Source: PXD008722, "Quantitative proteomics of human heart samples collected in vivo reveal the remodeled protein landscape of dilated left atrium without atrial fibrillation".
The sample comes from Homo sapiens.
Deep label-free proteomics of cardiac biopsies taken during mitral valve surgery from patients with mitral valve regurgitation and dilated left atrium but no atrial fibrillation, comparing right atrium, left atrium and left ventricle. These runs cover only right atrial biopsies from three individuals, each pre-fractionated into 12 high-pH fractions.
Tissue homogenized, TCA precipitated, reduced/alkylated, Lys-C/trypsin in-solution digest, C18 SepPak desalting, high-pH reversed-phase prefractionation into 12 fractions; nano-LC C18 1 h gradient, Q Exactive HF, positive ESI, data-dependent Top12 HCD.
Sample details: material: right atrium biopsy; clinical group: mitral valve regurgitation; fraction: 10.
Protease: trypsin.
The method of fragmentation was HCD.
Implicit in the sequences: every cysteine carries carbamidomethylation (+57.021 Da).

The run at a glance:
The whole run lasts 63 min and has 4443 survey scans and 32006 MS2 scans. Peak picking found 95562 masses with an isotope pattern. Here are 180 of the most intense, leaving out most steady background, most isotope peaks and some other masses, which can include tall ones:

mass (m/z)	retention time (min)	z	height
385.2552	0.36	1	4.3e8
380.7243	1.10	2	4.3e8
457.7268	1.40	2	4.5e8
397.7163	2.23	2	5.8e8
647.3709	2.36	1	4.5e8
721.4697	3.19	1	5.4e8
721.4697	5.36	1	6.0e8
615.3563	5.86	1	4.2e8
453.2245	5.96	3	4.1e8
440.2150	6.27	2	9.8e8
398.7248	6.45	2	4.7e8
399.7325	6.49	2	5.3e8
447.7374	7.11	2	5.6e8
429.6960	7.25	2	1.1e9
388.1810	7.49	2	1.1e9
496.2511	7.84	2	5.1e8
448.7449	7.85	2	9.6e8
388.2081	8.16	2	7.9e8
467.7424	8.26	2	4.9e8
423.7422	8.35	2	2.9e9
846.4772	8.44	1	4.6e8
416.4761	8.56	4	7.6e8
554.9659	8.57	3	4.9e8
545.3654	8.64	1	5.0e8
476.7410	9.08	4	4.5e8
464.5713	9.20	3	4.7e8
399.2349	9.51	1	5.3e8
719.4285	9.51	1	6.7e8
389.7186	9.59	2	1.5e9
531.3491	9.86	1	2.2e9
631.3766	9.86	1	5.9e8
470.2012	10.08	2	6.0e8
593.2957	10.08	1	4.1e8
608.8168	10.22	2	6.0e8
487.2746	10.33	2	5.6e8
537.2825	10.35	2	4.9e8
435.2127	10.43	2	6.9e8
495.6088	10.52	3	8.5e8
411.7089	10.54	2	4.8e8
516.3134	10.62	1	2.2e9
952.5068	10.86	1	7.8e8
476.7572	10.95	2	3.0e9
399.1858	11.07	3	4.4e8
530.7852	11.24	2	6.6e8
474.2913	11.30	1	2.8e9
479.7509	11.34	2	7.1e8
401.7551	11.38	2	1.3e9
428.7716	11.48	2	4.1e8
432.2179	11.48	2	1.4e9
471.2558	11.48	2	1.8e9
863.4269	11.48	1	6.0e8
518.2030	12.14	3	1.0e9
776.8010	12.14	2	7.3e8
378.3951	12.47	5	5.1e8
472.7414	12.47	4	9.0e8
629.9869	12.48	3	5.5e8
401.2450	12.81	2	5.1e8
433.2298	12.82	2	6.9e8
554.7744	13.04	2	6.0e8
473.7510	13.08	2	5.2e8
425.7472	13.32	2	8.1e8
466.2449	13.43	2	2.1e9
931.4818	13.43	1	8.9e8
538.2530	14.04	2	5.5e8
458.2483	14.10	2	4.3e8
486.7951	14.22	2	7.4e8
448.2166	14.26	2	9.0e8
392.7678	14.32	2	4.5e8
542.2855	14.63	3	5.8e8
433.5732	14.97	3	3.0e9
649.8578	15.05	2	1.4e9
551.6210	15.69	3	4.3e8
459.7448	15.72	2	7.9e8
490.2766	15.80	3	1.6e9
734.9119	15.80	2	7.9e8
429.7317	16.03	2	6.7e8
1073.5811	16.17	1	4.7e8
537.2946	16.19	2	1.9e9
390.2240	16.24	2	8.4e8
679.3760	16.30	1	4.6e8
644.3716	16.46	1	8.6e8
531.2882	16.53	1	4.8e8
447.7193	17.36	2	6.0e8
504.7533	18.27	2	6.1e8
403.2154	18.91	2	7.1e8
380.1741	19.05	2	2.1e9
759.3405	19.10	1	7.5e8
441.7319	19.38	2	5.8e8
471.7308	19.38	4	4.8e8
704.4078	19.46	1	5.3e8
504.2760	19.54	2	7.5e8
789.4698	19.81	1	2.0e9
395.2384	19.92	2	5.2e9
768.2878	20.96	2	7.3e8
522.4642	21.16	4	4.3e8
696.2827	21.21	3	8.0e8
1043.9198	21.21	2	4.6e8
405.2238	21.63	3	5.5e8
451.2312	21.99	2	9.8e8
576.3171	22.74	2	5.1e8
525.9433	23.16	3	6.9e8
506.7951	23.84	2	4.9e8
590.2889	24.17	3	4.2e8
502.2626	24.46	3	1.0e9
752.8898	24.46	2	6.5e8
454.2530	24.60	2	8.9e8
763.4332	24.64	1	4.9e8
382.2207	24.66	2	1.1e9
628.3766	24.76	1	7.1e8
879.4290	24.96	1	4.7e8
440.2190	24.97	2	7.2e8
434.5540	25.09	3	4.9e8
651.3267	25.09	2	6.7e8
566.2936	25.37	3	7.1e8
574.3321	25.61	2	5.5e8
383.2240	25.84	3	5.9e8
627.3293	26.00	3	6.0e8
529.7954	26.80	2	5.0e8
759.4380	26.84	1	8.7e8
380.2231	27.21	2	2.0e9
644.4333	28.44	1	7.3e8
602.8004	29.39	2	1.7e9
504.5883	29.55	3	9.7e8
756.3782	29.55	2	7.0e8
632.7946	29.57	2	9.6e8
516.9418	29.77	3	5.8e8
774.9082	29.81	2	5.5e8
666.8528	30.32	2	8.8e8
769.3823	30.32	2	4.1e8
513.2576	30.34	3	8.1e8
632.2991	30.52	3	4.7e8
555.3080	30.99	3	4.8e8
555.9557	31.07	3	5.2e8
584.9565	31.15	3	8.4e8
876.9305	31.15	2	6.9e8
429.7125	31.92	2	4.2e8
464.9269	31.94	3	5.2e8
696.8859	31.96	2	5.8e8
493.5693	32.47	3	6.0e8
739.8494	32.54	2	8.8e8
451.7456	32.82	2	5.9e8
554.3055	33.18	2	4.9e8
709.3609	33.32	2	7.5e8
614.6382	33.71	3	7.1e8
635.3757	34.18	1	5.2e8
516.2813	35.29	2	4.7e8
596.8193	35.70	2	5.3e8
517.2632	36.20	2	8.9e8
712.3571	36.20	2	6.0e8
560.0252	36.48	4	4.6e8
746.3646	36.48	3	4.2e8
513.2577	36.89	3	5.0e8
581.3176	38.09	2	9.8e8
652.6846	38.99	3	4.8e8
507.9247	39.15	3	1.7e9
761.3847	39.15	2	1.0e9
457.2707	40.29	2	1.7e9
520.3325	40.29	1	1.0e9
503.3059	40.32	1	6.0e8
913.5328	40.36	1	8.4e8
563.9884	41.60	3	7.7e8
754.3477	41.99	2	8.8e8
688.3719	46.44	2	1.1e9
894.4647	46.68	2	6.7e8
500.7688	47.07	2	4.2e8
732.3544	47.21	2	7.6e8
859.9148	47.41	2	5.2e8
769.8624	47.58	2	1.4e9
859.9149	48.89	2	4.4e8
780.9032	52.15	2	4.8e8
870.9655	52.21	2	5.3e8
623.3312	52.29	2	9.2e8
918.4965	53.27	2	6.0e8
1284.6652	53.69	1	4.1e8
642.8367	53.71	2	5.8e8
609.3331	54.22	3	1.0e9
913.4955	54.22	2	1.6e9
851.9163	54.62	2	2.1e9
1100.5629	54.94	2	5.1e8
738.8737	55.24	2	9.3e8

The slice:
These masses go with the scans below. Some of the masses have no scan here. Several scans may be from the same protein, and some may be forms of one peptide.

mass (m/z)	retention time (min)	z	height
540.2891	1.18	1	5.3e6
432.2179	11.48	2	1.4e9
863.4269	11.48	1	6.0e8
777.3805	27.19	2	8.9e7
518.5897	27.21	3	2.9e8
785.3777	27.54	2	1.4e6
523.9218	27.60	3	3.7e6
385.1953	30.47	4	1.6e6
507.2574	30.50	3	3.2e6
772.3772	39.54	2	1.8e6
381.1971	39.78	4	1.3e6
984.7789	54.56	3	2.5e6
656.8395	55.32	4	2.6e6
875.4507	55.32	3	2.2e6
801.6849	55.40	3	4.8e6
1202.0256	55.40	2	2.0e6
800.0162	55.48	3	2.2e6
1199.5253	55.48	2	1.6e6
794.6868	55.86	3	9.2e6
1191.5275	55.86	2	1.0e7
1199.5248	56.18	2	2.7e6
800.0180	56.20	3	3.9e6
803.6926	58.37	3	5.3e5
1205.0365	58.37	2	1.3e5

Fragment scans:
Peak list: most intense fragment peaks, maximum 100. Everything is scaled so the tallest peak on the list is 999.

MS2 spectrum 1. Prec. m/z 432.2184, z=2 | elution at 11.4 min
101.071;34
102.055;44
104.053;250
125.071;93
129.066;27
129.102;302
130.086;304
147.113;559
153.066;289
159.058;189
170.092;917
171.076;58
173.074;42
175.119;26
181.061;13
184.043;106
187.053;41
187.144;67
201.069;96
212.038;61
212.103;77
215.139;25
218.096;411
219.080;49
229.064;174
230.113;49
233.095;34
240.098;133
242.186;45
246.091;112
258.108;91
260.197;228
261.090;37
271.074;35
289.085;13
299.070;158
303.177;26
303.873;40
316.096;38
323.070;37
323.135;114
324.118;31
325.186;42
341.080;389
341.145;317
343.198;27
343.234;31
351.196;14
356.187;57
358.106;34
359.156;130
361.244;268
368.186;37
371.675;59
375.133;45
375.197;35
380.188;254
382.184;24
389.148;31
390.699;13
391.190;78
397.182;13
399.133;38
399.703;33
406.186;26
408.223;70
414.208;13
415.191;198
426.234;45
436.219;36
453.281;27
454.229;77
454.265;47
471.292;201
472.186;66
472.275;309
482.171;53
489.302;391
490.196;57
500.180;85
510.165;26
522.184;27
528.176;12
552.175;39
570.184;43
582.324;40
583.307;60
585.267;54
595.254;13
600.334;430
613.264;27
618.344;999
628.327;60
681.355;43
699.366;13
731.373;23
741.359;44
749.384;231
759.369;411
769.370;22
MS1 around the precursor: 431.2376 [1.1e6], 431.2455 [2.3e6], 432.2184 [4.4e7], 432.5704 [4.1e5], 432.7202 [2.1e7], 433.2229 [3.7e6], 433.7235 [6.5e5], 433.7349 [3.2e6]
Leading candidate: NMEQTIK - high
Assignments: y1 147.11, y2 260.20, y3 361.24, y4 489.30, y5 618.34, y6 749.38, y6(2+) 375.20, b2 246.09, b3 375.13, y1-H2O 129.10, y1-NH3 130.09, y2-H2O 242.19, y3-H2O 343.23, y4-H2O 471.29, y4-NH3 472.28, y5-H2O 600.33, y6-H2O 731.37, b2-NH3 229.06, b3-NH3 358.11, a2 218.10, int(TI-CO) 187.14, int(QT-H2O) 212.10, int(TI) 215.14, int(QT) 230.11, int(ME-CO) 233.10, int(EQ-H2O) 240.10, int(EQ) 258.11, int(ME) 261.09, int(QTI-H2O) 325.19, int(EQT-H2O) 341.15, int(QTI) 343.20, int(EQT) 359.16, int(MEQ) 389.15, int(MEQT) 490.20, Q immonium 101.07, E immonium 102.06, M immonium 104.05

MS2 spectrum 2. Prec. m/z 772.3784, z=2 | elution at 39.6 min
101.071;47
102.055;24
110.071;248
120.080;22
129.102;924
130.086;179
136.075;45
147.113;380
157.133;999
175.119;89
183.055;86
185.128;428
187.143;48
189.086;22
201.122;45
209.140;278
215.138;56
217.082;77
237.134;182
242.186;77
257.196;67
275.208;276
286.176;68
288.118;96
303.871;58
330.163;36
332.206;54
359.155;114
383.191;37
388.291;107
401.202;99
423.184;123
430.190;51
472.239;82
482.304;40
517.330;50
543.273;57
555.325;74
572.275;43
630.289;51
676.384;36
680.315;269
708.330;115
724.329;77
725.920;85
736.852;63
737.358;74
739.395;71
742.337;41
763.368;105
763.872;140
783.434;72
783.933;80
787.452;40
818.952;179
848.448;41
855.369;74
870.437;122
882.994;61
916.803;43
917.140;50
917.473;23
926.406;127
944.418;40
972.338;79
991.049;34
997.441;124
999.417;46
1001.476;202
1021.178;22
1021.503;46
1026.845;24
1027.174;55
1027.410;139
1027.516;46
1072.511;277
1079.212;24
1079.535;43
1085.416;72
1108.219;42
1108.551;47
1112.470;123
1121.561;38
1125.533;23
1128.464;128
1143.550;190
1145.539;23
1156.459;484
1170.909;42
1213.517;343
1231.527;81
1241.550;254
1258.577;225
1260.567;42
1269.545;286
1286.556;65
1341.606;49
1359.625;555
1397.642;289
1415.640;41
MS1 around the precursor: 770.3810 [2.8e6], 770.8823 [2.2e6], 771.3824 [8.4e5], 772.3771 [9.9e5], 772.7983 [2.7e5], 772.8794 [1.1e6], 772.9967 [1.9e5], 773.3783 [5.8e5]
Leading candidate: unknown

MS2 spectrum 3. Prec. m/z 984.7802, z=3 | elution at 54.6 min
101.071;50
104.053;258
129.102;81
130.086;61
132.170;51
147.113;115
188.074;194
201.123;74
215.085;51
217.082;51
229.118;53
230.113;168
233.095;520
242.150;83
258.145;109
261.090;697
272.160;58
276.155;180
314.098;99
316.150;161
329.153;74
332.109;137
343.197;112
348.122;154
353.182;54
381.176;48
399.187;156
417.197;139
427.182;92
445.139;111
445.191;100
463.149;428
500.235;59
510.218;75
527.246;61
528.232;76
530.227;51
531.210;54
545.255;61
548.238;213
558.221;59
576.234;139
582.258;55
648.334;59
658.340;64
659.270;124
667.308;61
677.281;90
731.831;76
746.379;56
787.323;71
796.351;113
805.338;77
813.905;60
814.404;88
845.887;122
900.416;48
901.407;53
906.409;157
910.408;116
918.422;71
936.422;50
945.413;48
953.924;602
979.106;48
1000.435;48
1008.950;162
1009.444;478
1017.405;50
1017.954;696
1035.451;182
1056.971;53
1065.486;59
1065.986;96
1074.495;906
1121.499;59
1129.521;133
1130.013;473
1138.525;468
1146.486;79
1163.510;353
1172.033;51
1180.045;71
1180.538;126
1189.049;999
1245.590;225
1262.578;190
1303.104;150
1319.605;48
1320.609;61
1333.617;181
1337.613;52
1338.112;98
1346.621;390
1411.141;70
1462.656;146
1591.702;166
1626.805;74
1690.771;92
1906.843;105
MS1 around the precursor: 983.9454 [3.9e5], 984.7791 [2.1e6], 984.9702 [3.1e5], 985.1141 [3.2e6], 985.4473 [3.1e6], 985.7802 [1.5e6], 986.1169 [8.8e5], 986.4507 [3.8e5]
Leading candidate: MESDLTQLQSEVEEAVQECRNAEEK - high
Assignments: y1 147.11, y2 276.16, y6 746.38, y7 906.41, y8 1035.45, y9 1163.51, y9(2+) 582.26, y11 1333.62, y11(2+) 667.31, y12 1462.66, y12(2+) 731.83, y13 1591.70, y13(2+) 796.35, y14(2+) 845.89, y15(2+) 910.41, y16 1906.84, y16(2+) 953.92, y17(2+) 1017.95, y18(2+) 1074.50, y19(2+) 1138.53, y20(2+) 1189.05, y21(2+) 1245.59, y22(2+) 1303.10, y23(2+) 1346.62, y24(2+) 1411.14, b2 261.09, b3 348.12, b4 463.15, b5 576.23, b6 677.28, b7 805.34, b8 918.42, y1-H2O 129.10, y1-NH3 130.09, y2-H2O 258.15, y7-NH3(2+) 445.19, y9-NH3 1146.49, y16-NH3(2+) 945.41, y17-H2O(2+) 1008.95, y17-NH3(2+) 1009.44, y18-H2O(2+) 1065.49, y18-NH3(2+) 1065.99, y19-H2O(2+) 1129.52, y19-NH3(2+) 1130.01, y20-H2O(2+) 1180.05, y20-NH3(2+) 1180.54, y23-H2O(2+) 1337.61, y23-NH3(2+) 1338.11, b4-H2O 445.14, b5-H2O 558.22, b6-H2O 659.27, b7-H2O 787.32, b8-H2O 900.42, a2 233.10, a5 548.24, prec-NH3(3+) 979.11, int(DL-CO) 201.12, int(ES) 217.08, int(DL) 229.12, int(TQ) 230.11, int(QL) 242.15, int(ESD-H2O) 314.10, int(SDL) 316.15, int(ESD) 332.11, int(LTQ) 343.20, int(SDLT) 417.20, Q immonium 101.07, M immonium 104.05

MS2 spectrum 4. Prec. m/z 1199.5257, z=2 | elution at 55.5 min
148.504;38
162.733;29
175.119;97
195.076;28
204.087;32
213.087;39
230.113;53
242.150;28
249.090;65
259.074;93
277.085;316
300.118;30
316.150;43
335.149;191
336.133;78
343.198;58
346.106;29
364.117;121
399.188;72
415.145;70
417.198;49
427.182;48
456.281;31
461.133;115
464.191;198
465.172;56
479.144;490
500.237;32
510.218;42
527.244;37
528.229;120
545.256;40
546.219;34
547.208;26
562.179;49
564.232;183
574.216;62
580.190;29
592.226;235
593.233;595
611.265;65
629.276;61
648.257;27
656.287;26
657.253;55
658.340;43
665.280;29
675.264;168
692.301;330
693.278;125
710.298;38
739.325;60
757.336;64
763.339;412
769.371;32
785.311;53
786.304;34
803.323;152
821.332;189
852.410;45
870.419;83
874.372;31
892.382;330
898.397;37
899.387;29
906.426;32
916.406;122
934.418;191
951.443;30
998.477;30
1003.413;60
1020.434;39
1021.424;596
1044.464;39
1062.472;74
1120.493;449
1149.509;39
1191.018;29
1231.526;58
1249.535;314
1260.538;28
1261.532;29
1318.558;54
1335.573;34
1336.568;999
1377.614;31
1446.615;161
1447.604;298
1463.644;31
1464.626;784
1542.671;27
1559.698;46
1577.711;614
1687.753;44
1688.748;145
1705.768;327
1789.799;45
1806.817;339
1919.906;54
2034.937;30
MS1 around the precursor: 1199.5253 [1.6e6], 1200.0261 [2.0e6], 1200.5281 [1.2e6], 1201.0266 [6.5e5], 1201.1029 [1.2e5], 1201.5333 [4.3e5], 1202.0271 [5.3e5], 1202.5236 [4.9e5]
Leading candidate: M(ox)ESDLTQLQSEVEEAVQ(deam)ECR - high
Assignments: y1 175.12, y2 335.15, y3 464.19, y4 593.23, y5 692.30, y6 763.34, y7 892.38, y8 1021.42, y9 1120.49, y10 1249.54, y11 1336.57, y12 1464.63, y13 1577.71, y14 1705.77, y15 1806.82, y16 1919.91, y17 2034.94, b2 277.09, b3 364.12, b4 479.14, b5 592.23, b6 693.28, b7 821.33, b8 934.42, b9 1062.47, b10 1149.51, b12 1377.61, y7-H2O 874.37, y8-H2O 1003.41, y10-H2O 1231.53, y11-H2O 1318.56, y12-H2O 1446.62, y12-NH3 1447.60, y13-H2O 1559.70, y14-H2O 1687.75, y15-NH3 1789.80, y16-H2O(2+) 951.44, b2-CH4SO 213.09, b2-H2O 259.07, b3-CH4SO 300.12, b3-H2O 346.11, b4-CH4SO 415.15, b4-H2O 461.13, b5-CH4SO 528.23, b5-H2O 574.22, b6-CH4SO 629.28, b6-H2O 675.26, b7-CH4SO 757.34, b7-H2O 803.32, b8-CH4SO 870.42, b8-H2O 916.41, b9-CH4SO 998.48, b9-H2O 1044.46, b11-H2O 1260.54, b11-NH3 1261.53, a2 249.09, a5 564.23, a6 665.28, a8 906.43, prec-NH3(2+) 1191.02, int(TQ) 230.11, int(QL) 242.15, int(SDL) 316.15, int(LTQ) 343.20, int(SDLT) 417.20, int(LTQL) 456.28

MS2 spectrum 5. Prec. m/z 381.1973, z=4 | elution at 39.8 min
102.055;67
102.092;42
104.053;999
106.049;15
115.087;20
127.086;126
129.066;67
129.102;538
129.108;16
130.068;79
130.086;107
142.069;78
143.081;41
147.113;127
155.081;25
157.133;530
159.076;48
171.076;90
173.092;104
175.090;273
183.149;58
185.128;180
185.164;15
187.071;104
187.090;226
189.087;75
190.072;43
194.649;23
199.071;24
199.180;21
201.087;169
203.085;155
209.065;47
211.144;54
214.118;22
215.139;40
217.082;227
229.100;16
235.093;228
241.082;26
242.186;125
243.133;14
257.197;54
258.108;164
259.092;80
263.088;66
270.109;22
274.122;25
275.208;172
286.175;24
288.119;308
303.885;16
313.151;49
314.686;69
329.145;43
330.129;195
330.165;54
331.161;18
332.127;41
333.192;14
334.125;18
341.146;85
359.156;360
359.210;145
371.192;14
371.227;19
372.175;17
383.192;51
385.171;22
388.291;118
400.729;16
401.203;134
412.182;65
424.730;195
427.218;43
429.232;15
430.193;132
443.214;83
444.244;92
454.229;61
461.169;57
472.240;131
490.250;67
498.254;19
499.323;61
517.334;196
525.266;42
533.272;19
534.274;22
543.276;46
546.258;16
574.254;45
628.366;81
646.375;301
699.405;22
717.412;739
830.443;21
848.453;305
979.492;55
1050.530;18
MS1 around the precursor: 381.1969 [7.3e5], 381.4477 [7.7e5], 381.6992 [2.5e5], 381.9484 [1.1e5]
Leading candidate: AITDAAMMAEELKK - high
Assignments: y1 147.11, y2 275.21, y3 388.29, y3(2+) 194.65, y4 517.33, y5 646.38, y6 717.41, y6(2+) 359.21, y7 848.45, y7(2+) 424.73, y8 979.49, y8(2+) 490.25, y9 1050.53, b2 185.13, b3 286.18, b4 401.20, b5 472.24, b6 543.28, y1-H2O 129.10, y1-NH3 130.09, y2-H2O 257.20, y4-H2O 499.32, y5-H2O 628.37, y5-H2O(2+) 314.69, y6-H2O 699.41, y7-H2O 830.44, b4-H2O 383.19, b5-H2O 454.23, b6-H2O 525.27, a2 157.13, a5 444.24, int(AA-CO) 115.09, int(AA) 143.08, int(DA-CO) 159.08, int(AE-CO) 173.09, int(AM-CO) 175.09, int(DA) 187.07, int(TD-CO) 189.09, int(TD-H2O) 199.07, int(AE) 201.09, int(AM) 203.09, int(IT) 215.14, int(TD) 217.08, int(MM-CO) 235.09, int(EE-H2O) 241.08, int(LK) 242.19, int(EL) 243.13, int(DAA) 258.11, int(EE) 259.09, int(MM) 263.09, int(TDA-H2O) 270.11, int(AAM) 274.12, int(TDA) 288.12, int(AEE) 330.13, int(ITD) 330.17, int(MAE) 332.13, int(AMM) 334.13, int(TDAA) 359.16, int(ELK) 371.23, int(EEL) 372.18, int(AEEL) 443.21, int(MAEE) 461.17, E immonium 102.06, M immonium 104.05

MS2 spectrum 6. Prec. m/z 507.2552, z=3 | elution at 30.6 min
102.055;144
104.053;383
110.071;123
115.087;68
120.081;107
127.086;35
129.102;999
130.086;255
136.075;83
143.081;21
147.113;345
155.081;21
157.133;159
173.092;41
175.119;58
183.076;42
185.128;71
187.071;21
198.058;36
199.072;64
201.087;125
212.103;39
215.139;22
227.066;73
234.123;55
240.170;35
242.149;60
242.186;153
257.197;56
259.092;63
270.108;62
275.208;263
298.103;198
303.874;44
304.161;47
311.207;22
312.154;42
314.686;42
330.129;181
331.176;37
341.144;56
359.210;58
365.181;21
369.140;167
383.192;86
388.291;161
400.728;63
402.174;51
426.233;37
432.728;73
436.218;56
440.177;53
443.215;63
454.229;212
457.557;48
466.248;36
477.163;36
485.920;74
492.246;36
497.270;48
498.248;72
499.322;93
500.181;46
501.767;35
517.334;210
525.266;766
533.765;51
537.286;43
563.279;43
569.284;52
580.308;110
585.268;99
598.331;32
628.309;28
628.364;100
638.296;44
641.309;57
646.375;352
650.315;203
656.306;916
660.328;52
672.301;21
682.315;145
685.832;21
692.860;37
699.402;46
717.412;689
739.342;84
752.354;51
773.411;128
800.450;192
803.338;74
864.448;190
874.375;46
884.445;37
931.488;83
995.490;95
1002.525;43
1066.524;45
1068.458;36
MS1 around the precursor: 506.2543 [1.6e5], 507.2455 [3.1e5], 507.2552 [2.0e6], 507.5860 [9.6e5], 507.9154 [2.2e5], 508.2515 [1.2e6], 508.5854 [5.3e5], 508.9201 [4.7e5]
Relative to scan 5, the neutral mass is about 2.02 Da lighter. Shared peaks include scan 5's b2, y1, y2, y3, y4, y5, y6 and y6(2+).
Leading candidate: AITD(-h2o)AAMM(ox)AEELKK - low; alternatively AIT(-h2o)DAAMM(ox)AEELKK - very low
Localization is not certain.
Assignments (first sequence): y1 147.11, y2 275.21, y3 388.29, y4 517.33, y5 646.38, y6 717.41, y6(2+) 359.21, y7 864.45, y7(2+) 432.73, y8 995.49, y8(2+) 498.25, y9 1066.52, y9(2+) 533.77, y10(2+) 569.28, b2 185.13, b4 383.19, b5 454.23, b6 525.27, b7 656.31, b8 803.34, b9 874.38, y1-H2O 129.10, y1-NH3 130.09, y2-H2O 257.20, y4-H2O 499.32, y5-H2O 628.36, y5-H2O(2+) 314.69, y6-H2O 699.40, y7-CH4SO 800.45, y7-CH4SO(2+) 400.73, y8-CH4SO 931.49, y8-CH4SO(2+) 466.25, y9-CH4SO 1002.53, y9-CH4SO(2+) 501.77, y10-CH4SO(2+) 537.29, b4-H2O 365.18, b5-H2O 436.22, b7-H2O 638.30, b8-CH4SO 739.34, b11-CH4SO 1068.46, a2 157.13, a5 426.23, a6 497.27, a7 628.31, prec-CH4SO(3+) 485.92, int(AA-CO) 115.09, int(AA) 143.08, int(AE-CO) 173.09, int(AE-H2O) 183.08, int(TD(-h2o)) 199.07, int(AE) 201.09, int(IT) 215.14, int(LK) 242.19, int(EE) 259.09, int(TD(-h2o)A) 270.11, int(ITD(-h2o)) 312.15, int(AEE) 330.13, int(TD(-h2o)AA) 341.14, int(AEEL) 443.22, int(M(ox)AEE) 477.16, E immonium 102.06, M immonium 104.05

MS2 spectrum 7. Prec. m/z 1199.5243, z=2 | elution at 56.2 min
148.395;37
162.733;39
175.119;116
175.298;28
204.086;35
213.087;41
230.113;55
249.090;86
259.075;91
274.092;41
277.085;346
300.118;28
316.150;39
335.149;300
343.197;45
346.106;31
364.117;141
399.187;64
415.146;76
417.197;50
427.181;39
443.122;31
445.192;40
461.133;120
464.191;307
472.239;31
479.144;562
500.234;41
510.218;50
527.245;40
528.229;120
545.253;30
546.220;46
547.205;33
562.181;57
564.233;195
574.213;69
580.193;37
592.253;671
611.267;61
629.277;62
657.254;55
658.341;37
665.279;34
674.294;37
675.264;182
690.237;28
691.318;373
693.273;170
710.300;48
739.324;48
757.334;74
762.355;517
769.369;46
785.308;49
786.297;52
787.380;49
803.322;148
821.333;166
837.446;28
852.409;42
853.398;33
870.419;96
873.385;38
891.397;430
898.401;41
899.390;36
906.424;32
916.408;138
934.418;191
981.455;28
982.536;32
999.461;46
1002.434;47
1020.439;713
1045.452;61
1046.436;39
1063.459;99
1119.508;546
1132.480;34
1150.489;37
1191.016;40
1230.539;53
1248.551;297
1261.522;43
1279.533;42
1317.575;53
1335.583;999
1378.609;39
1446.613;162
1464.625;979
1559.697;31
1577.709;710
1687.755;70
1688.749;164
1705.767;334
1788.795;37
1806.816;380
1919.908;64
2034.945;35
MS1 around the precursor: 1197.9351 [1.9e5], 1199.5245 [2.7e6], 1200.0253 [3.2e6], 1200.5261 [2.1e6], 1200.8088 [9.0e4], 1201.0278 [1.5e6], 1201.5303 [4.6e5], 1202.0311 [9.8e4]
The same precursor as scan 4. A modification may sit on another residue here, which would move the fragments between the two sites. Shared peaks include scan 4's b8, y1, y2, y3, y12, y13, y14 and y16.
Leading candidate: M(ox)ESDLTQLQ(deam)SEVEEAVQECR - high
Assignments: y1 175.12, y2 335.15, y3 464.19, y4 592.25, y5 691.32, y6 762.36, y7 891.40, y8 1020.44, y9 1119.51, y10 1248.55, y11 1335.58, y12 1464.63, y13 1577.71, y14 1705.77, y16 1919.91, b2 277.09, b3 364.12, b4 479.14, b6 693.27, b7 821.33, b8 934.42, b9 1063.46, b10 1150.49, b11 1279.53, b12 1378.61, y5-NH3 674.29, y7-H2O 873.39, y8-H2O 1002.43, y10-H2O 1230.54, y11-H2O 1317.58, y12-H2O 1446.61, y13-H2O 1559.70, y14-H2O 1687.76, y14-NH3 1688.75, b2-CH4SO 213.09, b2-H2O 259.08, b3-CH4SO 300.12, b3-H2O 346.11, b4-CH4SO 415.15, b4-H2O 461.13, b5-CH4SO 528.23, b5-H2O 574.21, b6-CH4SO 629.28, b6-H2O 675.26, b7-CH4SO 757.33, b7-H2O 803.32, b8-CH4SO 870.42, b8-H2O 916.41, b9-CH4SO 999.46, b9-H2O 1045.45, b9-NH3 1046.44, b10-H2O 1132.48, b11-H2O 1261.52, b16-H2O 1788.80, a2 249.09, a6 665.28, a8 906.42, prec-NH3(2+) 1191.02, int(TQ) 230.11, int(SDL) 316.15, int(LTQ) 343.20, int(SDLT) 417.20, int(ESDL) 445.19, int(TQLQ(deam)) 472.24

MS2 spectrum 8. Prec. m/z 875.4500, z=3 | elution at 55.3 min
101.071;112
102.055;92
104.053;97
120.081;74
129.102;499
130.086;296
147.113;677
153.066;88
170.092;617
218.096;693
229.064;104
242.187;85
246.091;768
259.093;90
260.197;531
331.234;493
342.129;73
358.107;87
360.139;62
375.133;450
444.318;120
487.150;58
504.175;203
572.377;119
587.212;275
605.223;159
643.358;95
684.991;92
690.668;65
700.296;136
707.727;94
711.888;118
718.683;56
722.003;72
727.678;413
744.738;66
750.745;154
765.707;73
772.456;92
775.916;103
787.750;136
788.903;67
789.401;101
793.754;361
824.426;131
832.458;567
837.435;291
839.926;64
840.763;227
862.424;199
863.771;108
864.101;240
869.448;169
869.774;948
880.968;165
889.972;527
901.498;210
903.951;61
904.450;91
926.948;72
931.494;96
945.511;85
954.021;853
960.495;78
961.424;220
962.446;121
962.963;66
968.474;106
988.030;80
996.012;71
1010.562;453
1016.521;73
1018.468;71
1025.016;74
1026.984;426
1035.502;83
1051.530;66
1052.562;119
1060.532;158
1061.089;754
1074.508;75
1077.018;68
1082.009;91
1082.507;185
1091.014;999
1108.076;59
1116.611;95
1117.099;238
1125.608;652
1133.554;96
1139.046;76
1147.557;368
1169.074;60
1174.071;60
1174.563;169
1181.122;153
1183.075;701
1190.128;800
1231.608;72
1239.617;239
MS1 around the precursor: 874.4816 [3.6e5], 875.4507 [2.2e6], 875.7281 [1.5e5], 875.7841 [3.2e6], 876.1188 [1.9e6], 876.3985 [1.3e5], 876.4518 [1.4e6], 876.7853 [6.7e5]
Compared with scan 1, this peptide measures about 1760.91 Da heavier. Shared peaks include that scan's b2, b3, y1 and y2.
Leading candidate: NMEQ(deam)TIKDLQHRLDEAEQIALK - high
Assignments: y1 147.11, y2 260.20, y3 331.23, y4 444.32, y5 572.38, y7 772.46, y8 901.50, y9 1016.52, y11(2+) 643.36, y12(2+) 711.89, y13(2+) 775.92, y14(2+) 832.46, y15(2+) 889.97, y16(2+) 954.02, y17(2+) 1010.56, y18(2+) 1061.09, y19(2+) 1125.61, y19(3+) 750.75, y20(2+) 1190.13, y20(3+) 793.75, y21(3+) 837.44, b2 246.09, b3 375.13, b4 504.18, b5 605.22, b8 961.42, b9 1074.51, b14(2+) 862.42, b15(2+) 926.95, b17(2+) 1026.98, b18(2+) 1091.01, b19(2+) 1147.56, b20(2+) 1183.08, b21(2+) 1239.62, y1-H2O 129.10, y1-NH3 130.09, y2-H2O 242.19, y15-H2O(2+) 880.97, y16-NH3(2+) 945.51, y19-H2O(2+) 1116.61, y19-NH3(2+) 1117.10, y20-H2O(2+) 1181.12, b2-NH3 229.06, b3-NH3 358.11, b4-NH3 487.15, b5-H2O 587.21, b6-H2O 700.30, b17-NH3(2+) 1018.47, b18-H2O(2+) 1082.01, b18-NH3(2+) 1082.51, b19-NH3(2+) 1139.05, b20-H2O(2+) 1174.07, b20-NH3(2+) 1174.56, a2 218.10, prec-H2O(3+) 869.45, prec-NH3(3+) 869.77, int(EQ(deam)) 259.09, int(EQ(deam)T-H2O) 342.13, int(EQ(deam)T) 360.14, Q immonium 101.07, E immonium 102.06, M immonium 104.05

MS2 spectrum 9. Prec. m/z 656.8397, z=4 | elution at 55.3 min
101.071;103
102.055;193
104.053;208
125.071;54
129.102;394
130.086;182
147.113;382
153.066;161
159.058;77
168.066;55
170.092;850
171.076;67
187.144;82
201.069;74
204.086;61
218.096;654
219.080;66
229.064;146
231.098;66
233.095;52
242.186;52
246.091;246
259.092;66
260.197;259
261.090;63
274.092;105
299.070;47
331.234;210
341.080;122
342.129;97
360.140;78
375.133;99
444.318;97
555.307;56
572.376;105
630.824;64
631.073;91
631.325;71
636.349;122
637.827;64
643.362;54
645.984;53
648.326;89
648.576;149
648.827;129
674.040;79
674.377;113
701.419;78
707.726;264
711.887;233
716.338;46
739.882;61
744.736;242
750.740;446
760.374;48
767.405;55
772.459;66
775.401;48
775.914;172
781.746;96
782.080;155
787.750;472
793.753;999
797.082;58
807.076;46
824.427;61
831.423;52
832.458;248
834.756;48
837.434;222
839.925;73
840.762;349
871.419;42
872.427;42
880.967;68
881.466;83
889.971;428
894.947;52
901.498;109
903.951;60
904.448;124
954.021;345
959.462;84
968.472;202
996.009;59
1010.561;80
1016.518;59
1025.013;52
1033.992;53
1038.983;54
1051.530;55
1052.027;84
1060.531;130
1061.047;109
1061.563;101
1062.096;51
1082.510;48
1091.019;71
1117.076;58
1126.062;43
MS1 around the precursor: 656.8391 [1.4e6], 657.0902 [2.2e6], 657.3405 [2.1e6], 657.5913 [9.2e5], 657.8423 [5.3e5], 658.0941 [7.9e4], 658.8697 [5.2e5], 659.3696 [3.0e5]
The same neutral mass as scan 8, at another charge and at about the same time. Recurring here: scan 8's y13(2+), y14(2+), y15(2+), y16(2+), y17(2+), y19(3+), y20(3+) and y21(3+).
Leading candidate: NMEQ(deam)TIKDLQHRLDEAEQIALK - fairly high
Assignments: y1 147.11, y2 260.20, y3 331.23, y4 444.32, y5 572.38, y6 701.42, y7 772.46, y8 901.50, y9 1016.52, y11(2+) 643.36, y12(2+) 711.89, y13(2+) 775.91, y14(2+) 832.46, y14(3+) 555.31, y15(2+) 889.97, y16(2+) 954.02, y16(3+) 636.35, y17(2+) 1010.56, y17(3+) 674.04, y18(3+) 707.73, y19(3+) 750.74, y20(3+) 793.75, y21(3+) 837.43, b2 246.09, b3 375.13, b18(2+) 1091.02, y1-H2O 129.10, y1-NH3 130.09, y2-H2O 242.19, y13-NH3(2+) 767.41, y15-H2O(2+) 880.97, y15-NH3(2+) 881.47, b2-NH3 229.06, b18-NH3(2+) 1082.51, a2 218.10, int(Q(deam)T) 231.10, int(ME-CO) 233.10, int(EQ(deam)) 259.09, int(ME) 261.09, int(EQ(deam)T-H2O) 342.13, int(EQ(deam)T) 360.14, Q immonium 101.07, E immonium 102.06, M immonium 104.05, y17(3+) isotope 674.38

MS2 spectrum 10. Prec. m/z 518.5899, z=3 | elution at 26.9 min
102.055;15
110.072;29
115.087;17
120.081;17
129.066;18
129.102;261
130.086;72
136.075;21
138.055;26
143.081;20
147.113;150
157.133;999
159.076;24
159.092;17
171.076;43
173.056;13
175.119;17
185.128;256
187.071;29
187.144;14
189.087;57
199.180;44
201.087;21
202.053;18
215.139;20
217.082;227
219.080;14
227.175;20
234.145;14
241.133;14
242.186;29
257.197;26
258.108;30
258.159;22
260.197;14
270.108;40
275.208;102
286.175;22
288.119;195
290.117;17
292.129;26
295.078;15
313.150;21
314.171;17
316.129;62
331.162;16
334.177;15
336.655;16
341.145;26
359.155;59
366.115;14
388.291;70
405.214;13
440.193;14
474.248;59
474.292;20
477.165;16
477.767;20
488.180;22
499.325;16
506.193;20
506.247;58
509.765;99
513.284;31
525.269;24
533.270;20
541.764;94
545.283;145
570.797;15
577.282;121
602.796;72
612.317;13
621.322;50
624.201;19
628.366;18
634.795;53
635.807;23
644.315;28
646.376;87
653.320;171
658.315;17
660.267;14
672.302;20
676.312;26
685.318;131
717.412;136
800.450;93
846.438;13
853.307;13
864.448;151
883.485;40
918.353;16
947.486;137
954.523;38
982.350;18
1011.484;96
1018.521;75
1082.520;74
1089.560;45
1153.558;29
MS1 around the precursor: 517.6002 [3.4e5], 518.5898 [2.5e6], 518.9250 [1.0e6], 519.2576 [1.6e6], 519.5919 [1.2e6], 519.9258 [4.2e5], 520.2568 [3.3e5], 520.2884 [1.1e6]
Relative to scan 5, the neutral mass is about 31.99 Da heavier. Recurring here: scan 5's b2, b3, y1, y2, y3, y5 and y6. Shifted by that mass, divided by the ion's charge: that scan's y8 to 1011.48, y8(2+) to 506.25, y9 to 1082.52.
Leading candidate: AITDAAM(ox)M(ox)AEELKK - high
Assignments: y1 147.11, y2 275.21, y3 388.29, y5 646.38, y6 717.41, y7 864.45, y8 1011.48, y8(2+) 506.25, y9 1082.52, y9(2+) 541.76, y10 1153.56, y10(2+) 577.28, y11(2+) 634.80, y12(2+) 685.32, b2 185.13, b3 286.18, y1-H2O 129.10, y1-NH3 130.09, y2-H2O 257.20, y4-H2O 499.33, y5-H2O 628.37, y7-CH4SO 800.45, y7-H2O 846.44, y8-CH4SO 947.49, y8-CH4SO(2+) 474.25, y9-CH4SO 1018.52, y9-CH4SO(2+) 509.77, y10-CH4SO 1089.56, y10-CH4SO(2+) 545.28, y11-CH4SO(2+) 602.80, y12-CH4SO(2+) 653.32, y12-H2O(2+) 676.31, b6-H2O 525.27, b7-H2O 672.30, a2 157.13, int(AA-CO) 115.09, int(AA) 143.08, int(DA-CO) 159.08, int(DA) 187.07, int(IT-CO) 187.14, int(TD-CO) 189.09, int(AE) 201.09, int(IT) 215.14, int(TD) 217.08, int(AM(ox)) 219.08, int(LK) 242.19, int(DAA) 258.11, int(TDA-H2O) 270.11, int(TDA) 288.12, int(AAM(ox)) 290.12, int(M(ox)M(ox)) 295.08, int(TDAA) 359.16, int(AM(ox)M(ox)) 366.12, int(M(ox)AEE) 477.17, E immonium 102.06

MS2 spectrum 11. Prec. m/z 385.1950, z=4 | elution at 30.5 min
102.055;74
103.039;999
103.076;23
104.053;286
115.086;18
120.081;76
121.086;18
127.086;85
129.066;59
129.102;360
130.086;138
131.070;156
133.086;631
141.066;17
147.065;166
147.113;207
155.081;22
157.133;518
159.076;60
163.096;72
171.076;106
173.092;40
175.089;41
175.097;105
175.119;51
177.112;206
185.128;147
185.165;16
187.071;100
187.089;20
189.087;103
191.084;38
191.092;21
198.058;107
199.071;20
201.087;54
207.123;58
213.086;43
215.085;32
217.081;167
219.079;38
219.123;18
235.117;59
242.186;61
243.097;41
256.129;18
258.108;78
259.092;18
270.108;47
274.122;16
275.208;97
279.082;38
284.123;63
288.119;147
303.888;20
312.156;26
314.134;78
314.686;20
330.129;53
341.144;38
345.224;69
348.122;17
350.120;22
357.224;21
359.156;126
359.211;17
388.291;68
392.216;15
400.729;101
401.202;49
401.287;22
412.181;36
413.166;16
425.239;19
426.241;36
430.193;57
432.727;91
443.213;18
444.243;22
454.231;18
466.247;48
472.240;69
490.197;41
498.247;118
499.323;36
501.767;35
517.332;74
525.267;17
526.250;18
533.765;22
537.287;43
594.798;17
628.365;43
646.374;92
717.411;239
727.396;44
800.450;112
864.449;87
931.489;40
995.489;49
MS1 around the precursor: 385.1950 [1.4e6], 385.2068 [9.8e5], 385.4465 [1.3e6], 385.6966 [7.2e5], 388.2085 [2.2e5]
Against scan 10, this peptide measures about 16.00 Da lighter. Shared peaks include that scan's b2, y1, y2, y3, y5, y6 and y7. Shifted by that mass, divided by the ion's charge: scan 10's y8 to 995.49, y8(2+) to 498.25, y9(2+) to 533.77.
Leading candidate: AITDAAMM(ox)AEELKK - high
Assignments: y1 147.11, y2 275.21, y3 388.29, y4 517.33, y5 646.37, y6 717.41, y6(2+) 359.21, y7 864.45, y7(2+) 432.73, y8 995.49, y8(2+) 498.25, y9(2+) 533.77, b2 185.13, b4 401.20, b5 472.24, y1-H2O 129.10, y1-NH3 130.09, y4-H2O 499.32, y5-H2O 628.37, y5-H2O(2+) 314.69, y7-CH4SO 800.45, y7-CH4SO(2+) 400.73, y8-CH4SO 931.49, y8-CH4SO(2+) 466.25, y9-CH4SO(2+) 501.77, b5-H2O 454.23, b6-H2O 525.27, a2 157.13, a5 444.24, int(DAA) 258.11, int(TDA-H2O) 270.11, int(AAM) 274.12, int(TDA) 288.12, int(AEE) 330.13, int(M(ox)AE) 348.12, int(AMM(ox)) 350.12, int(TDAA) 359.16, int(AEEL) 443.21, E immonium 102.06, M immonium 104.05

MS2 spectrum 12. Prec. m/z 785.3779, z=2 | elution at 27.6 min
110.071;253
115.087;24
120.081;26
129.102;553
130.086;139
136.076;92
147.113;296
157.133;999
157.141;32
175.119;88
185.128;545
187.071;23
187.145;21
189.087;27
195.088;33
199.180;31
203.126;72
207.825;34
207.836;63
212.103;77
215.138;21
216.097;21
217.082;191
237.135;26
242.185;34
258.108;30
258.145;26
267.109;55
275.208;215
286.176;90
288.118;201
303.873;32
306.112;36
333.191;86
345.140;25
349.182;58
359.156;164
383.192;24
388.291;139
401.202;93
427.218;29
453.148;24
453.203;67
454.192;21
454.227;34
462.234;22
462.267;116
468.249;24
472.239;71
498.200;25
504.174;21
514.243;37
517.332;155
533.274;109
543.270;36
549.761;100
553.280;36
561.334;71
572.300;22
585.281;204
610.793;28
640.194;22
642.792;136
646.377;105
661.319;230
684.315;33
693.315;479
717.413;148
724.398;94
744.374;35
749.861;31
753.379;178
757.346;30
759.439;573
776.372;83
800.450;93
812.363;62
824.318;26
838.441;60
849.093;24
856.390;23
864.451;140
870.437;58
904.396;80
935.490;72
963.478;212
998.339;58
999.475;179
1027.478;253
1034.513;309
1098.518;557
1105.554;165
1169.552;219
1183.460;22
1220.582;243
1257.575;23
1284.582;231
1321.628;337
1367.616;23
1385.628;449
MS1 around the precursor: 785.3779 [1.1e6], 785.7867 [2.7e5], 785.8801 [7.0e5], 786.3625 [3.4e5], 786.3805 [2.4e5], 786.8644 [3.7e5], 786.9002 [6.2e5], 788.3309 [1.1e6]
Against scan 10, this peptide measures about 15.99 Da heavier. Recurring here: scan 10's b2, b3, y1, y2, y3, y5, y6 and y7. Shifted by that mass, divided by the ion's charge: scan 10's y8 to 1027.48, y8(2+) to 514.24, y9 to 1098.52, y9(2+) to 549.76, y10 to 1169.55.
Leading candidate: AITDAAM(diox)M(ox)AEELKK - fairly high
Assignments: y1 147.11, y2 275.21, y3 388.29, y4 517.33, y5 646.38, y6 717.41, y7 864.45, y8 1027.48, y8(2+) 514.24, y9 1098.52, y9(2+) 549.76, y10 1169.55, y10(2+) 585.28, y11 1284.58, y11(2+) 642.79, y12 1385.63, y12(2+) 693.32, y13(2+) 749.86, b2 185.13, b3 286.18, b4 401.20, b5 472.24, y1-H2O 129.10, y1-NH3 130.09, y7-CH4SO 800.45, y8-CH4SO 963.48, y9-CH4SO 1034.51, y10-CH4SO 1105.55, y10-CH4SO(2+) 553.28, y11-CH4SO 1220.58, y11-CH4SO(2+) 610.79, y12-CH4SO 1321.63, y12-H2O 1367.62, y12-CH4SO(2+) 661.32, y12-H2O(2+) 684.32, b4-H2O 383.19, b5-H2O 454.23, a2 157.13, prec-CH4SO(2+) 753.38, prec-H2O(2+) 776.37, int(DA) 187.07, int(IT-CO) 187.15, int(TD-CO) 189.09, int(IT) 215.14, int(TD) 217.08, int(LK) 242.19, int(DAA) 258.11, int(TDA) 288.12, int(AAM(diox)) 306.11, int(TDAA) 359.16, int(AAM(diox)M(ox)) 453.15

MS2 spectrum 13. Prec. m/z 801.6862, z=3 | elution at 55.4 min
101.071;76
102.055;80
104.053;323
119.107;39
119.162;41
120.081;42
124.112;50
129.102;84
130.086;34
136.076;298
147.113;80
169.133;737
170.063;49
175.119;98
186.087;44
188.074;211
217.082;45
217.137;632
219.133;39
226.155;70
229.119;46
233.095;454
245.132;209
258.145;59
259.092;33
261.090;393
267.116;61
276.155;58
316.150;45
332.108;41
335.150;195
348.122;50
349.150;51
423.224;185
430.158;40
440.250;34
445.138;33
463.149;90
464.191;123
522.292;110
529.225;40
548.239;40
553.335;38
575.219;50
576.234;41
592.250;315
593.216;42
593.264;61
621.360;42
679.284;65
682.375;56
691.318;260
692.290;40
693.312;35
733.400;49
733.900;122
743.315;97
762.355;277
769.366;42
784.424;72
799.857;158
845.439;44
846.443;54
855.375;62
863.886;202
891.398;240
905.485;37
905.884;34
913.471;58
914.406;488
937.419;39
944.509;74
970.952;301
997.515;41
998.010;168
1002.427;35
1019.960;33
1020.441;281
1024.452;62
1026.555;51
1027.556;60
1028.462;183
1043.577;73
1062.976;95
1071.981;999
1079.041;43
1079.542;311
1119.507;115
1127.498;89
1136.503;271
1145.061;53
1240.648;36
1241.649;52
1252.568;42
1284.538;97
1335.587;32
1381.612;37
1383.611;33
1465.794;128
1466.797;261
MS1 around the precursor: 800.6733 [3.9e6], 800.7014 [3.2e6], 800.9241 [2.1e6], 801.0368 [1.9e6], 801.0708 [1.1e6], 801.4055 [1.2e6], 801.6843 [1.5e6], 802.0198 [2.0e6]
Compared with scan 3, this peptide measures about 549.28 Da lighter. The peaks in common include that scan's b2, b3, b4 and b5. Moved by the same mass, divided by the ion's charge: that scan's y16(2+) to 679.28 (y11(2+) here), y17(2+) to 743.32 (y12(2+) here), y18(2+) to 799.86 (y13(2+) here), y19(2+) to 863.89 (y14(2+) here), y20(2+) to 914.41 (y15(2+) here).
Leading candidate: MESDLTQLQSEVEEAVQECR with a sodium ion in place of a proton (+21.982 Da) (unlocalised) - fairly high
Assignments: y1 175.12, y2 335.15, y3 464.19, y4 592.25, y5 691.32, y6 762.36, y7 891.40, y8 1020.44, y9 1119.51, y11(2+) 679.28, y12(2+) 743.32, y13(2+) 799.86, y14(2+) 863.89, y15(2+) 914.41, y16(2+) 970.95, y17(2+) 1028.46, y18(2+) 1071.98, y19(2+) 1136.50, b2 261.09, b3 348.12, b4 463.15, b5 576.23, b11 1284.54, b12 1383.61, y4-NH3 575.22, y8-H2O 1002.43, y14-NH3(2+) 855.38, y17-NH3(2+) 1019.96, y18-H2O(2+) 1062.98, y19-H2O(2+) 1127.50, b4-H2O 445.14, a2 233.10, a5 548.24, int(ES) 217.08, int(DL) 229.12, int(EE) 259.09, int(SDL) 316.15, int(ESD) 332.11, Q immonium 101.07, E immonium 102.06, M immonium 104.05

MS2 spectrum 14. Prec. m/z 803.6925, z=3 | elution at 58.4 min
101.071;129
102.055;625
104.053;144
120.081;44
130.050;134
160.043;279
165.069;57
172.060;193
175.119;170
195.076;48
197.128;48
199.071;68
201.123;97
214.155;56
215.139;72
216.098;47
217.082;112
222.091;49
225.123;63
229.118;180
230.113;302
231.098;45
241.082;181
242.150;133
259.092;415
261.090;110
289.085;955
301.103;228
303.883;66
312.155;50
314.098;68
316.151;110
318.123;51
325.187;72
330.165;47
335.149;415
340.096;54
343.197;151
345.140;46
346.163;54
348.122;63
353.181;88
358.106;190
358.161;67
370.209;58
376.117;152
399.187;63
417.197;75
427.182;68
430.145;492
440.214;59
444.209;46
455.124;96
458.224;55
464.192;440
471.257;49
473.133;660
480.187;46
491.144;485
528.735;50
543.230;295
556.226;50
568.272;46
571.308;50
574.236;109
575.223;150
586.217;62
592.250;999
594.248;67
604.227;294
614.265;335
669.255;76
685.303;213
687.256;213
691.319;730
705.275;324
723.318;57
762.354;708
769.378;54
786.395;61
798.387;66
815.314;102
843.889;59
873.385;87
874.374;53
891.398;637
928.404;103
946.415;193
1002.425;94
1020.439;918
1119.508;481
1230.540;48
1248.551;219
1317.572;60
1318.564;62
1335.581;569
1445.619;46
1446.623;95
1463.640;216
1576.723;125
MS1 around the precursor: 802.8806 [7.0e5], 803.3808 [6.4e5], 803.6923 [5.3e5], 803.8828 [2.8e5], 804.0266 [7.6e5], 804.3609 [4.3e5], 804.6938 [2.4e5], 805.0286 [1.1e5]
Relative to scan 13, this peptide measures about 6.02 Da heavier. Recurring here: scan 13's y2, y3, y4, y5, y6, y7, y8 and y9.
Leading candidate: (fo)-MESDLTQLQSEVEEAVQECR - fairly high
Assignments: y1 175.12, y2 335.15, y3 464.19, y4 592.25, y5 691.32, y5(2+) 346.16, y6 762.35, y7 891.40, y8 1020.44, y9 1119.51, y10 1248.55, y11 1335.58, y12 1463.64, y13 1576.72, b1 160.04, b2 289.09, b3 376.12, b4 491.14, b5 604.23, b6 705.28, b8 946.42, y2-NH3 318.12, y4-H2O 574.24, y4-NH3 575.22, y7-H2O 873.39, y7-NH3 874.37, y8-H2O 1002.43, y10-H2O 1230.54, y11-H2O 1317.57, y11-NH3 1318.56, y12-H2O 1445.62, y12-NH3 1446.62, y12-H2O(2+) 723.32, y14-H2O(2+) 843.89, b3-H2O 358.11, b4-H2O 473.13, b5-H2O 586.22, b8-H2O 928.40, a2 261.09, a3 348.12, int(LT-H2O) 197.13, int(ES-H2O) 199.07, int(DL-CO) 201.12, int(QL-CO) 214.16, int(LT) 215.14, int(QS) 216.10, int(ES) 217.08, int(DL) 229.12, int(TQ) 230.11, int(EE-CO) 231.10, int(EE-H2O) 241.08, int(QL) 242.15, int(EE) 259.09, int(DLT-H2O) 312.16, int(SDL) 316.15, int(LTQ-H2O) 325.19, int(DLT) 330.17, int(LTQ) 343.20, int(QSE) 345.14, int(EVE) 358.16, int(QLQ) 370.21, int(SDLT) 417.20, int(QSEV) 444.21, int(DLTQ) 458.22, int(TQLQ) 471.26, Q immonium 101.07, E immonium 102.06, M immonium 104.05

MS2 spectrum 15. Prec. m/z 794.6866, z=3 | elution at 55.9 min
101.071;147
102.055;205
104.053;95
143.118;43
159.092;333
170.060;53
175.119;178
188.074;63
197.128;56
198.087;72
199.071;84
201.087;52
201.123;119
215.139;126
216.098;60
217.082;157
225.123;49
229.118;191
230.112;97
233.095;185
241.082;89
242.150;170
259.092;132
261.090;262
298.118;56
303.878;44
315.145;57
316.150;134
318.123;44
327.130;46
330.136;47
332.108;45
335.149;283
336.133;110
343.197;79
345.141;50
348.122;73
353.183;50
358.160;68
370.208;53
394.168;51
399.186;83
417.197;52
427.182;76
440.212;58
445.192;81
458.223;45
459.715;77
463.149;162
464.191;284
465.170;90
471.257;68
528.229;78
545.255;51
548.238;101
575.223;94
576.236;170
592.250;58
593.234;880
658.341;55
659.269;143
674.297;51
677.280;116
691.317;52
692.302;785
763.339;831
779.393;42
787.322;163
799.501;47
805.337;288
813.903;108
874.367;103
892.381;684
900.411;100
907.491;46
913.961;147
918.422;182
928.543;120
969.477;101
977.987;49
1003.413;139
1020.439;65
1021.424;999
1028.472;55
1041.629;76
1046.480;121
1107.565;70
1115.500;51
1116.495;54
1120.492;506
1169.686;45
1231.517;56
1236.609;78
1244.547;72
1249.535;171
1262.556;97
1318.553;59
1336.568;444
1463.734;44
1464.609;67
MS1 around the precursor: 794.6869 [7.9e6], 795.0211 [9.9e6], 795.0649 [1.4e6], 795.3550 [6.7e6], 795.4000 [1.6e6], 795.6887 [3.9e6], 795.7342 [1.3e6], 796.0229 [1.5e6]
Relative to scan 7, the neutral mass is about 16.00 Da lighter. Recurring here: scan 7's y1, y2 and y3. Moved by the same mass: that scan's b2 to 261.09, b3 to 348.12, b4 to 463.15, b6 to 677.28, b7 to 805.34.
Leading candidate: MESDLTQLQSEVEEAVQ(deam)ECR - high
Assignments: y1 175.12, y2 335.15, y3 464.19, y4 593.23, y5 692.30, y6 763.34, y7 892.38, y8 1021.42, y9 1120.49, y10 1249.54, y11 1336.57, b2 261.09, b3 348.12, b4 463.15, b5 576.24, b6 677.28, b7 805.34, b8 918.42, b9 1046.48, b11 1262.56, y2-NH3 318.12, y4-H2O 575.22, y5-H2O 674.30, y7-H2O 874.37, y8-H2O 1003.41, y10-H2O 1231.52, y11-H2O 1318.55, b6-H2O 659.27, b7-H2O 787.32, b8-H2O 900.41, b9-H2O 1028.47, b10-H2O 1115.50, b10-NH3 1116.50, b11-H2O 1244.55, a2 233.10, a5 548.24, int(LT-H2O) 197.13, int(QS-H2O) 198.09, int(ES-H2O) 199.07, int(EA) 201.09, int(DL-CO) 201.12, int(LT) 215.14, int(QS) 216.10, int(ES) 217.08, int(DL) 229.12, int(TQ) 230.11, int(EE-H2O) 241.08, int(QL) 242.15, int(EE) 259.09, int(SDL) 316.15, int(QSE-H2O) 327.13, int(ESD) 332.11, int(LTQ) 343.20, int(QSE) 345.14, int(EVE) 358.16, int(QLQ) 370.21, int(SDLT) 417.20, int(ESDL) 445.19, int(DLTQ) 458.22, int(TQLQ) 471.26, Q immonium 101.07, E immonium 102.06, M immonium 104.05

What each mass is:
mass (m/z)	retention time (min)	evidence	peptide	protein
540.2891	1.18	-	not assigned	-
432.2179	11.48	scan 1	NMEQTIK	MYH6 (or a close relative)
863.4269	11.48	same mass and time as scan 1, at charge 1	NMEQTIK	MYH6 (or a close relative)
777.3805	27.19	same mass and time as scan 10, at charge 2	AITDAAM(ox)M(ox)AEELKK	MYH6 (or a close relative)
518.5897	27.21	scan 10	AITDAAM(ox)M(ox)AEELKK	MYH6 (or a close relative)
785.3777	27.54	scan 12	AITDAAM(diox)M(ox)AEELKK	MYH6 (or a close relative)
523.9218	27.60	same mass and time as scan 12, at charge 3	AITDAAM(diox)M(ox)AEELKK	MYH6 (or a close relative)
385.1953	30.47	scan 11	AITDAAMM(ox)AEELKK	MYH6 (or a close relative)
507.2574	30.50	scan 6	AITD(-h2o)AAMM(ox)AEELKK (site uncertain)	MYH6 (or a close relative)
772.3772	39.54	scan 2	not assigned	-
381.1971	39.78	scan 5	AITDAAMMAEELKK	MYH6 (or a close relative)
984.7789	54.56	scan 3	MESDLTQLQSEVEEAVQECRNAEEK	MYH6
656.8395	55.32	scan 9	NMEQ(deam)TIKDLQHRLDEAEQIALK	MYH6 (or a close relative)
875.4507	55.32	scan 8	NMEQ(deam)TIKDLQHRLDEAEQIALK	MYH6 (or a close relative)
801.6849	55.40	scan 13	MESDLTQLQSEVEEAVQECR with a sodium ion in place of a proton (+21.982 Da); the site is not settled	MYH6
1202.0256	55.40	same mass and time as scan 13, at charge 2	MESDLTQLQSEVEEAVQECR + a sodium ion in place of a proton (+21.982 Da) (site open)	MYH6
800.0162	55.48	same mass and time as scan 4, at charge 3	M(ox)ESDLTQLQSEVEEAVQ(deam)ECR	MYH6
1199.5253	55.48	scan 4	M(ox)ESDLTQLQSEVEEAVQ(deam)ECR	MYH6
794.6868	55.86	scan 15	MESDLTQLQSEVEEAVQ(deam)ECR	MYH6
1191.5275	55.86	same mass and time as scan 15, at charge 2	MESDLTQLQSEVEEAVQ(deam)ECR	MYH6
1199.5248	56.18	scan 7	M(ox)ESDLTQLQ(deam)SEVEEAVQECR	MYH6
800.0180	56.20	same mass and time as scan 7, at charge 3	M(ox)ESDLTQLQ(deam)SEVEEAVQECR	MYH6
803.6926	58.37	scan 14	(fo)-MESDLTQLQSEVEEAVQECR	MYH6
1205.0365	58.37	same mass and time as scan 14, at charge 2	(fo)-MESDLTQLQSEVEEAVQECR	MYH6

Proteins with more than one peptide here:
- Scans 1, 3, 4, 5, 6, 7, 8, 9, 10, 11, 12, 13, 14 and 15: 5 peptides of Myosin-6 (MYH6, P13533). These scans cover residues 1732-1756, 1760-1773 and 1787-1808 of its 1939 residues. 3 of the peptides could also come from a close relative.